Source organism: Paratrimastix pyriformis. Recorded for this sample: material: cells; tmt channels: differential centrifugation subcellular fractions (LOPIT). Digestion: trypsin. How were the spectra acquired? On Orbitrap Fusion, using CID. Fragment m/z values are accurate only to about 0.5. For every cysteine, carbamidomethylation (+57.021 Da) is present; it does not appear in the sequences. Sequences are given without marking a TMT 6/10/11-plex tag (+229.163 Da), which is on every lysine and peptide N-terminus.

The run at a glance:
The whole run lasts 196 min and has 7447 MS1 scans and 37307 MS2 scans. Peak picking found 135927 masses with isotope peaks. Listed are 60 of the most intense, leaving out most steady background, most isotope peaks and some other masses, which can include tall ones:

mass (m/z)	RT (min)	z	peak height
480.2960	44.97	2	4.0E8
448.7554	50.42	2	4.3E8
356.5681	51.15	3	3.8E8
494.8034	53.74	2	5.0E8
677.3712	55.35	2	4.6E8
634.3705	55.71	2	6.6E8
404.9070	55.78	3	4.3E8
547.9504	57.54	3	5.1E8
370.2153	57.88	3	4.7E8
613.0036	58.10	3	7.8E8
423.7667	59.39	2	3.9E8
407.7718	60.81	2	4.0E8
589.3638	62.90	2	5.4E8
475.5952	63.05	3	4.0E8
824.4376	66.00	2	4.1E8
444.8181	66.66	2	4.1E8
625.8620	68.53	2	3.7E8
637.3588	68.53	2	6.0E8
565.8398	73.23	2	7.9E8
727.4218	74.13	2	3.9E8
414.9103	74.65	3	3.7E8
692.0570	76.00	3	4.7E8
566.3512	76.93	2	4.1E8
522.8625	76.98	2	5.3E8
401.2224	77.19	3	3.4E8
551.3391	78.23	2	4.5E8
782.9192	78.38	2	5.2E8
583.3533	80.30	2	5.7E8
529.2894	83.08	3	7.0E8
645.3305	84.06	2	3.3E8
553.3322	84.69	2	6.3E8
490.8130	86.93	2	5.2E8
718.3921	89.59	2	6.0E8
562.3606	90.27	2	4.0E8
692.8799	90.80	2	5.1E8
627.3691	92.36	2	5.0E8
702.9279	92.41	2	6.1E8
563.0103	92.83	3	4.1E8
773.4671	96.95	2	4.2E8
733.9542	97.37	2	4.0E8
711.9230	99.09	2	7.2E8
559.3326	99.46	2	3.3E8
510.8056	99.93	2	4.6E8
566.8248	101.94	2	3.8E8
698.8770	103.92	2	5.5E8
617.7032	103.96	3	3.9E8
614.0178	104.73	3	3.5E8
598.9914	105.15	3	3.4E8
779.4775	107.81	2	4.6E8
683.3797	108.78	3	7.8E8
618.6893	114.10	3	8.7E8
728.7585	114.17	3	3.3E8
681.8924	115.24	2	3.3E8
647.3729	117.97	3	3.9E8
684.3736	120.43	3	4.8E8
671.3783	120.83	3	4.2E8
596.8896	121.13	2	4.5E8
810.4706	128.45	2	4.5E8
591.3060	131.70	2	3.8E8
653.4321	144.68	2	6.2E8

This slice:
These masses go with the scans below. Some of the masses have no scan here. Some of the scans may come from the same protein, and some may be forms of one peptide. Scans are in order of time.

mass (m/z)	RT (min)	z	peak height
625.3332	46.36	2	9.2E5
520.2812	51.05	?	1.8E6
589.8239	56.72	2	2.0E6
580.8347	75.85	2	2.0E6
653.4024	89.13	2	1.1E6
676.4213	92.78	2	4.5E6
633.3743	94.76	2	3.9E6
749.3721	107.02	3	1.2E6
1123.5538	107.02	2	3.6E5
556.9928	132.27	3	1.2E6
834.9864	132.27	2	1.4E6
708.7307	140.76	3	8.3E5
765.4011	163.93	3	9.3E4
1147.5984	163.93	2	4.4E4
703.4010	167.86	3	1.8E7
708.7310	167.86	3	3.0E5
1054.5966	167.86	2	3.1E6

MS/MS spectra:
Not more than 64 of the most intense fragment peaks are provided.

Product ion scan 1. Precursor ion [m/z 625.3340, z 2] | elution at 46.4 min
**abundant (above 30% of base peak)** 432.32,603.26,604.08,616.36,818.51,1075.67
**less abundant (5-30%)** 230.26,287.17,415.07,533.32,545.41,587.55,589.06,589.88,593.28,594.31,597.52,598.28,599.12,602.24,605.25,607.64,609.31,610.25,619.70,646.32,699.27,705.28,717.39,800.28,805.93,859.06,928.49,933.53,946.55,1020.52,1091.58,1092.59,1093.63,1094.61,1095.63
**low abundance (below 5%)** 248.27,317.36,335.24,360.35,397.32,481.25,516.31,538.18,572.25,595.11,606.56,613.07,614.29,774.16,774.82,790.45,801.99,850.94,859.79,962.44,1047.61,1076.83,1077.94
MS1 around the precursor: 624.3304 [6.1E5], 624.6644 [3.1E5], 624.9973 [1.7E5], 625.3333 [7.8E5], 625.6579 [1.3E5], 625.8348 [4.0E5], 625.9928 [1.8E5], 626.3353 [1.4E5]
Proposed peptide: SDLTATQER, confident, 99%
What each peak is:
y4 533.32
y6 705.28
y7 818.51
y8 933.53
b1 317.36
b3 545.41
b4 646.32
b5 717.39
b7 946.55
b8 1075.67
y2-NH3 287.17
y4-NH3 516.31
b7-H2O 928.49
a8 1047.61
y3 or b2 432.32
p-H2O²⁺ 616.36
b8 isotope 1076.83

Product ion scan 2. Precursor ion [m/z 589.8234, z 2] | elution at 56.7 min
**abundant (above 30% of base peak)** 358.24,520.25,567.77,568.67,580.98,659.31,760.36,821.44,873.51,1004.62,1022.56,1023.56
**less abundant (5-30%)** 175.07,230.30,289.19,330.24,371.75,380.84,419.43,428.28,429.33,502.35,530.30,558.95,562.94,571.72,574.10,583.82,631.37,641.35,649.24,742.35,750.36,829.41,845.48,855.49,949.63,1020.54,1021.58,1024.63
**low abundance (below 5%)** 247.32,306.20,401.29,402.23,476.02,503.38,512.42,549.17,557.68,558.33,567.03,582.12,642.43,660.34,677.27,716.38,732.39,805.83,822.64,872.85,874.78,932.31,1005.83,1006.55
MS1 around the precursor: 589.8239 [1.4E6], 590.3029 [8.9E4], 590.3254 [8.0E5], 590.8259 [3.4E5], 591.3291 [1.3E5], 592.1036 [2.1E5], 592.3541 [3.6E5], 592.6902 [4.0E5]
Proposed peptide: QATETLMR, confident, 99%
What each peak is:
y1 175.07
y2 306.20
y4 520.25
y5 649.24
y6 750.36
y7 821.44
b1 358.24
b2 429.33
b3 530.30
b4 659.31
b5 760.36
b6 873.51
b7 1004.62
y2-NH3 289.19
b3-H2O 512.42
b4-H2O 641.35
b5-H2O 742.35
b6-H2O 855.49
a1 330.24
a6 845.48
a4 or y5-H2O 631.37
p-H2O²⁺ 580.98
b4 isotope 660.34
y7 isotope 822.64

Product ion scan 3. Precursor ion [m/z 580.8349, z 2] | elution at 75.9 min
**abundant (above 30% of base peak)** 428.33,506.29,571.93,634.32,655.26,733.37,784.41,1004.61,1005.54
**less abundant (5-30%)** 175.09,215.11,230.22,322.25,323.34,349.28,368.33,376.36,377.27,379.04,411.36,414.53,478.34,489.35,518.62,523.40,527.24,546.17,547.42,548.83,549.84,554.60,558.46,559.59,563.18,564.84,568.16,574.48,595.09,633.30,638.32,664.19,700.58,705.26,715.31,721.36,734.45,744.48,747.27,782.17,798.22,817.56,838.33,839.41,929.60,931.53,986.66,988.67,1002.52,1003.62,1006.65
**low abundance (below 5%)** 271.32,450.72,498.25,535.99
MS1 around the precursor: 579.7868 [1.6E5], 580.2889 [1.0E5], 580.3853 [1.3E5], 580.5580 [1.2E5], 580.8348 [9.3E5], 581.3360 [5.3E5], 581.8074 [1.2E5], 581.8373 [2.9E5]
Proposed peptide: FEQVPVGR, confident, 99%
What each peak is:
y1 175.09
y4 428.33
y5 527.24
y6 655.26
y7 784.41
b1 377.27
b2 506.29
b3 634.32
b4 733.37
b6 929.60
b7 986.66
y6-NH3 638.32
b4-H2O 715.31
a1 349.28
a2 478.34
p-H2O²⁺ 571.93
b4 isotope 734.45

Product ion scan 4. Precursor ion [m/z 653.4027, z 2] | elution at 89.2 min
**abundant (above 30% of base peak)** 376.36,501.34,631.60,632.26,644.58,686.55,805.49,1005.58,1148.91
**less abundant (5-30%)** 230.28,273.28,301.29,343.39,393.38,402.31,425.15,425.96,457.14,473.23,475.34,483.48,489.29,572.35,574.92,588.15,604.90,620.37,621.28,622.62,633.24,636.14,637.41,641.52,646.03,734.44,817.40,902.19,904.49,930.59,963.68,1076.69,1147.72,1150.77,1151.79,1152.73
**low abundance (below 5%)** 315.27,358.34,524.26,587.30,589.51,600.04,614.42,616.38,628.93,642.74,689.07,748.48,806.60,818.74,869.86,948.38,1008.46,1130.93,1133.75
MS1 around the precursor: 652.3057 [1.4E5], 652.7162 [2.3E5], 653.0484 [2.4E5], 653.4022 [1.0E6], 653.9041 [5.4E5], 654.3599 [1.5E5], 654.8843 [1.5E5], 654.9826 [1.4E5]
Proposed peptide: ATVANMLK, confident, 99%
What each peak is:
y1 376.36
y2 489.29
y3 620.37
y4 734.44
y5 805.49
y6 904.49
y7 1005.58
b1 301.29
b2 402.31
b3 501.34
b4 572.35
b5 686.55
b6 817.40
b7 930.59
y1-H2O 358.34
b3-H2O 483.48
a1 273.28
a3 473.23
p-H2O²⁺ 644.58
y3 isotope 621.28
y5 isotope 806.60

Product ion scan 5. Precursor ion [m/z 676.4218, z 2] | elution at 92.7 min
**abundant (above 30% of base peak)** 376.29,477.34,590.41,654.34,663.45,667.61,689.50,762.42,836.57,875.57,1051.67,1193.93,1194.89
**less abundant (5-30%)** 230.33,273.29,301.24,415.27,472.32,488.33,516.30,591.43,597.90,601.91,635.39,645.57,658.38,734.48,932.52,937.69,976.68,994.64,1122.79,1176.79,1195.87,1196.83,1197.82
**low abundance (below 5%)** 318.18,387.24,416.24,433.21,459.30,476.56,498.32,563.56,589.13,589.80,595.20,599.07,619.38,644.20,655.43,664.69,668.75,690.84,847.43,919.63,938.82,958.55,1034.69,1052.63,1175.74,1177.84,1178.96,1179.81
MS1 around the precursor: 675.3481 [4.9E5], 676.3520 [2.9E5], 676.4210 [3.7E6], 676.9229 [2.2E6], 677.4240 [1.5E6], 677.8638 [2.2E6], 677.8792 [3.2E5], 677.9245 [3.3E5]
Proposed peptide: ANTFVLTK, confident, 99%
What each peak is:
y1 376.29
y2 477.34
y3 590.41
y4 689.50
y5 836.57
y6 937.69
y7 1051.67
b1 301.24
b2 415.27
b3 516.30
b4 663.45
b5 762.42
b6 875.57
b7 976.68
y2-H2O 459.30
y6-H2O 919.63
y7-NH3 1034.69
b3-H2O 498.32
b7-H2O 958.55
a1 273.29
a2 387.24
a3 488.33
a4 635.39
a5 734.48
p-H2O²⁺ 667.61
b2 isotope 416.24
y3 isotope 591.43
y6 isotope 938.82
y7 isotope 1052.63

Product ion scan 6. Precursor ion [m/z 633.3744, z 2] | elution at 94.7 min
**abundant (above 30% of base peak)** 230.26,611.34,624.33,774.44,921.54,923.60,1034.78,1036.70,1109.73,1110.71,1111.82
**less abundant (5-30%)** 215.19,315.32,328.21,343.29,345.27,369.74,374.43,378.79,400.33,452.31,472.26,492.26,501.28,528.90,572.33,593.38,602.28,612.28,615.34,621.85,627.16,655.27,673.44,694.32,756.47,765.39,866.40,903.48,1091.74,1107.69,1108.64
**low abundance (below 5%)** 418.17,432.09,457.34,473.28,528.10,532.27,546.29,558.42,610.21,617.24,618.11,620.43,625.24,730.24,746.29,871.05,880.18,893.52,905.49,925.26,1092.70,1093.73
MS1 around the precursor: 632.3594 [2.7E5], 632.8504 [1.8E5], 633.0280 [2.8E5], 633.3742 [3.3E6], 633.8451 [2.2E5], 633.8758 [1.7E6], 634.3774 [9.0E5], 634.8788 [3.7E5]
Proposed peptide: LGTATTFIGR, confident, 99%
What each peak is:
y3 345.27
y4 492.26
y5 593.38
y6 694.32
y7 765.39
y8 866.40
y9 923.60
b1 343.29
b2 400.33
b3 501.28
b4 572.33
b5 673.44
b6 774.44
b7 921.54
b8 1034.78
b9 1091.74
y2-NH3 215.19
y3-NH3 328.21
y7-H2O²⁺ 374.43
y9-H2O 905.49
b5-H2O 655.27
b6-H2O 756.47
b7-H2O 903.48
a1 315.32
a7 893.52
p-H2O²⁺ 624.33
b9 isotope 1092.70

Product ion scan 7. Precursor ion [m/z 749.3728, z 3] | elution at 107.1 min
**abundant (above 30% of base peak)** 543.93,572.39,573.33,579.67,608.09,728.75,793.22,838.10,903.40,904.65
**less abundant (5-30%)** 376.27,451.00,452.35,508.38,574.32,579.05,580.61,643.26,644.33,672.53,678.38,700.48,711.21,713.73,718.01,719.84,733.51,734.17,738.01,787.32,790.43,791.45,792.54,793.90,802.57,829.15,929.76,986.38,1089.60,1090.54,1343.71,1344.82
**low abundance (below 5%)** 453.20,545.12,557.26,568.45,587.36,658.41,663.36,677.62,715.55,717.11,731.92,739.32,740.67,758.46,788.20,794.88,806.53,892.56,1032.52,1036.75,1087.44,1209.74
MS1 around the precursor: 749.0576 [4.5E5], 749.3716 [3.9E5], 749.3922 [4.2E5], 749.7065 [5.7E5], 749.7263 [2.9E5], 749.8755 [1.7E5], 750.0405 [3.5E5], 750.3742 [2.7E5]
Proposed peptide: EAPMELDAAGEPSAQMITR, fairly confident, 90%
What each peak is:
y7 806.53
y8 903.40
y8²⁺ 452.35
y9 1032.52
y10 1089.60
b4 658.41
b5 787.32
b8²⁺ 543.93
b9²⁺ 579.67
b10²⁺ 608.09
b11 1343.71
b11²⁺ 672.53
b17²⁺ 986.38
b18²⁺ 1036.75
b5 isotope 788.20

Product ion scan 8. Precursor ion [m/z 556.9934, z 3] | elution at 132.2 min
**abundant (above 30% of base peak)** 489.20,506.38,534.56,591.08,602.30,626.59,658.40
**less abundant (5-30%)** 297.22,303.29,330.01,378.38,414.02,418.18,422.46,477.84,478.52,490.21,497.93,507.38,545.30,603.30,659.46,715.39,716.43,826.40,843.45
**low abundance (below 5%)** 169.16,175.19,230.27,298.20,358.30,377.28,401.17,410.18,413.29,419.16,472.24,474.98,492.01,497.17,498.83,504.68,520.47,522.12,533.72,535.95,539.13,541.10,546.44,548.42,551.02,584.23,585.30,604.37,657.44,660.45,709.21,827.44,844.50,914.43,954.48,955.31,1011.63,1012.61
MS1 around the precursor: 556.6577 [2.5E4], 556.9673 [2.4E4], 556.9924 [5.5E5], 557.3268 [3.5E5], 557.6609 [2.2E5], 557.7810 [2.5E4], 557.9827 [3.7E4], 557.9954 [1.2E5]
Proposed peptide: FPAIPAQLLADQR, confident, 99%
What each peak is:
y2 303.29
y3 418.18
y4 489.20
y5 602.30
y6 715.39
y6²⁺ 358.30
y7 843.45
y7²⁺ 422.46
y8 914.43
y9 1011.63
y9²⁺ 506.38
b1 377.28
b3 545.30
b4 658.40
b7 954.48
b7²⁺ 477.84
b8²⁺ 534.56
b9²⁺ 591.08
b10²⁺ 626.59
y3-NH3 401.17
y4-NH3 472.24
y5-NH3 585.30
y3 isotope 419.16
y4 isotope 490.21
b3 isotope 546.44
y5 isotope 603.30
b4 isotope 659.46
y6 isotope 716.43
y7 isotope 844.50
b7 isotope 955.31
y9 isotope 1012.61

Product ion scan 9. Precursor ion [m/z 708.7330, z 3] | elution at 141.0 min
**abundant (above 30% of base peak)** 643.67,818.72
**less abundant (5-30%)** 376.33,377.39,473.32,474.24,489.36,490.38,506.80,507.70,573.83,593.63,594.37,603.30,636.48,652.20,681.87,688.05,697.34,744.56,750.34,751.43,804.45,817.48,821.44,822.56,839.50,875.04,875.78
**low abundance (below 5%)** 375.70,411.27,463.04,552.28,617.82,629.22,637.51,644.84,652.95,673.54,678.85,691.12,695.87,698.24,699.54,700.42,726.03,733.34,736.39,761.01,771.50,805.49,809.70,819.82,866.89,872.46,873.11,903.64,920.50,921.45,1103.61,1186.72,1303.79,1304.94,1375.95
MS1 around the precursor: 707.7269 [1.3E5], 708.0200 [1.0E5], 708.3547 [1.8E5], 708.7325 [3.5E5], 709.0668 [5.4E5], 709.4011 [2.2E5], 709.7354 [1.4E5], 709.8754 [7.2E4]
Proposed peptide: SLLDLTCATVANM[Oxidation]LK, confident, 99%
What each peak is:
y1 376.33
y2 489.36
y3 636.48
y4 750.34
y5 821.44
y6 920.50
b5 771.50
b6 872.46
b8 1103.61
b8²⁺ 552.28
b9²⁺ 603.30
b10 1303.79
b11²⁺ 688.05
b13²⁺ 818.72
b14²⁺ 875.04
y5-NH3 804.45
b10-H2O²⁺ 643.67
y1 isotope 377.39
y2 isotope 490.38
y3 isotope 637.51
y5-NH3 isotope 805.49
y5 isotope 822.56
b10 isotope 1304.94

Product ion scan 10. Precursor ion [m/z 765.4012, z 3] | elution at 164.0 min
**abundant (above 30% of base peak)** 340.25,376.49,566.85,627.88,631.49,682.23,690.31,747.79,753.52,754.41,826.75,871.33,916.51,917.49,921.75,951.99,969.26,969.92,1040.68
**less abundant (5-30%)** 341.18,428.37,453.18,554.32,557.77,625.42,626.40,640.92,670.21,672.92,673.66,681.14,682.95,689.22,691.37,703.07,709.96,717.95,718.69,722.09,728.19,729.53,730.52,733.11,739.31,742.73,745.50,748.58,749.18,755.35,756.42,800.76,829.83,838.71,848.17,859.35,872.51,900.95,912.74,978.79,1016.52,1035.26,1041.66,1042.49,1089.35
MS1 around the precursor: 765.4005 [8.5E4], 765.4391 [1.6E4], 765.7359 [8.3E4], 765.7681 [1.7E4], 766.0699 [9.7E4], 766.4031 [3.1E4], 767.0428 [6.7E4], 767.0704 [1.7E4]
Proposed peptide: VVDTTGAGDSFVGSFATLLAH, fairly confident, 90%
What each peak is:
y3 340.25
y4 453.18
y5 554.32
y8 859.35
y9 916.51
y13²⁺ 682.95
b2 428.37
b5 745.50
b10²⁺ 566.85
b12²⁺ 690.31
b13²⁺ 718.69
b16²⁺ 871.33
b17²⁺ 921.75
b4-H2O 626.40
b11-H2O²⁺ 631.49
b18-H2O²⁺ 969.26
y6 or y12²⁺ 625.42
y9 isotope 917.49

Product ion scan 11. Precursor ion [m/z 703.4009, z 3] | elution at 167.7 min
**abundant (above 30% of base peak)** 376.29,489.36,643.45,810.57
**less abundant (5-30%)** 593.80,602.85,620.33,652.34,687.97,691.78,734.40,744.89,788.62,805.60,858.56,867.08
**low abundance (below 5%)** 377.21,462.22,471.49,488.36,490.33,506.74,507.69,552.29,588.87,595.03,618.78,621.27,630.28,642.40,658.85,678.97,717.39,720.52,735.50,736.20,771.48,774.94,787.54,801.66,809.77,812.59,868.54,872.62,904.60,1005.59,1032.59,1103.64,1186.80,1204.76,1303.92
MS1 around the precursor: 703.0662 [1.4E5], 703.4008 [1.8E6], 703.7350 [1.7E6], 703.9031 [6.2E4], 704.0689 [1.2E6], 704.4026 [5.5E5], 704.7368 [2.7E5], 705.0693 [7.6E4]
Against scan 9, the neutral mass is about 16.00 Da lighter. The peaks in common include scan 9's b5, b6, b8, b8²⁺, b9²⁺, b11²⁺, y1 and y2. Moved by the same mass, divided by the ion's charge: scan 9's b13²⁺ to 810.57, b14²⁺ to 867.08, y3 to 620.33, y4 to 734.40, y5 to 805.60.
Proposed peptide: SLLDLTCATVANMLK, confident, 99%
What each peak is:
y1 376.29
y2 489.36
y3 620.33
y4 734.40
y5 805.60
y7 1005.59
b5 771.48
b6 872.62
b7 1032.59
b8 1103.64
b8²⁺ 552.29
b9²⁺ 602.85
b10²⁺ 652.34
b11²⁺ 687.97
b12²⁺ 744.89
b13²⁺ 810.57
b14²⁺ 867.08
b9-H2O²⁺ 593.80
b10-H2O²⁺ 643.45
b11-H2O²⁺ 678.97
b13-H2O²⁺ 801.66
y1 isotope 377.21
y2 isotope 490.33
y3 isotope 621.27
y4 isotope 735.50

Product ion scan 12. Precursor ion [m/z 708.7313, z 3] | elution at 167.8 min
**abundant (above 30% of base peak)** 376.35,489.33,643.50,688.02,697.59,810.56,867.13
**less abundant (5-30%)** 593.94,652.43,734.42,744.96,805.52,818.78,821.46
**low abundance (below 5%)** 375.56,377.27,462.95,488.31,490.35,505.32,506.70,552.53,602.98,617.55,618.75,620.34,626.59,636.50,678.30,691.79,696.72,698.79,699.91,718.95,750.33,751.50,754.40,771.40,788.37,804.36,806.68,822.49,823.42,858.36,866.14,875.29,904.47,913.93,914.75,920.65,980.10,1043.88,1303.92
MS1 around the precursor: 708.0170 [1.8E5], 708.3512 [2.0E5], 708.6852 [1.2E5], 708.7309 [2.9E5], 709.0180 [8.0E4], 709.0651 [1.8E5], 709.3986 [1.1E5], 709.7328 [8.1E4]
Same precursor as scan 9, but 27 min later. The peaks in common include that scan's b9²⁺, b11²⁺, b13²⁺, b14²⁺, y1, y2, y4 and y5.
Proposed peptide: SLLDLTCATVANM[Oxidation]LK, confident, 99%
What each peak is:
y1 376.35
y2 489.33
y4 750.33
y4²⁺ 375.56
y5 821.46
b9²⁺ 602.98
b10²⁺ 652.43
b11²⁺ 688.02
b12²⁺ 744.96
b13²⁺ 818.78
b14²⁺ 875.29
y5-NH3 804.36
b9-H2O²⁺ 593.94
b10-H2O²⁺ 643.50
b14-H2O²⁺ 866.14
y1 isotope 377.27
y2 isotope 490.35
y4 isotope 751.50
y5 isotope 822.49

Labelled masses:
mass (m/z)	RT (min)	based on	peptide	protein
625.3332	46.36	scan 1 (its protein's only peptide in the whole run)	SDLTATQER	GTP-binding protein (A0ABQ8UQJ9) (rests on one peptide)
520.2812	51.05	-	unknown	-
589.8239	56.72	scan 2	QATETLMR	Ribokinase (A0ABQ8URC1)
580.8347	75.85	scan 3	FEQVPVGR	Ribokinase (A0ABQ8URC1)
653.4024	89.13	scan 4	ATVANMLK	WSKP1 protein (A0ABQ8UGE2)
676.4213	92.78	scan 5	ANTFVLTK	DOCK family protein (A0ABQ8UEL1)
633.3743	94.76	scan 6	LGTATTFIGR	Ribokinase (A0ABQ8URC1)
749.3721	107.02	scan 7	EAPMELDAAGEPSAQMITR	DOCK family protein (A0ABQ8UEL1)
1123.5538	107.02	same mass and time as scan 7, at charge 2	EAPMELDAAGEPSAQMITR	DOCK family protein (A0ABQ8UEL1)
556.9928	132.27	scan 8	FPAIPAQLLADQR	DOCK family protein (A0ABQ8UEL1)
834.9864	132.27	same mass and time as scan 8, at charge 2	FPAIPAQLLADQR	DOCK family protein (A0ABQ8UEL1)
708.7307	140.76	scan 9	SLLDLTCATVANM[Oxidation]LK	WSKP1 protein (A0ABQ8UGE2)
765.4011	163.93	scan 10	VVDTTGAGDSFVGSFATLLAH	Ribokinase (A0ABQ8URC1)
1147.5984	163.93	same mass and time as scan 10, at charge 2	VVDTTGAGDSFVGSFATLLAH	Ribokinase (A0ABQ8URC1)
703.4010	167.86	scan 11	SLLDLTCATVANMLK	WSKP1 protein (A0ABQ8UGE2)
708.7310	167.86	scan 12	SLLDLTCATVANM[Oxidation]LK	WSKP1 protein (A0ABQ8UGE2)
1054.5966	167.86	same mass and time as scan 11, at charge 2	SLLDLTCATVANMLK	WSKP1 protein (A0ABQ8UGE2)

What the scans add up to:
- Scans 2, 3, 6 and 10: 4 peptides of Ribokinase (PAPYR_3661, A0ABQ8URC1). These scans cover residues 52-61, 208-215, 238-245 and 250-270 of its 339 residues.
- Scans 4, 9, 11 and 12: 2 peptides of WSKP1 protein (PAPYR_6007, A0ABQ8UGE2). These scans cover residues 119-133 of its 167 residues.
- Scans 5, 7 and 8: 3 peptides of DOCK family protein (PAPYR_8545, A0ABQ8UEL1). These scans cover residues 19-26, 116-134 and 650-662 of its 1023 residues.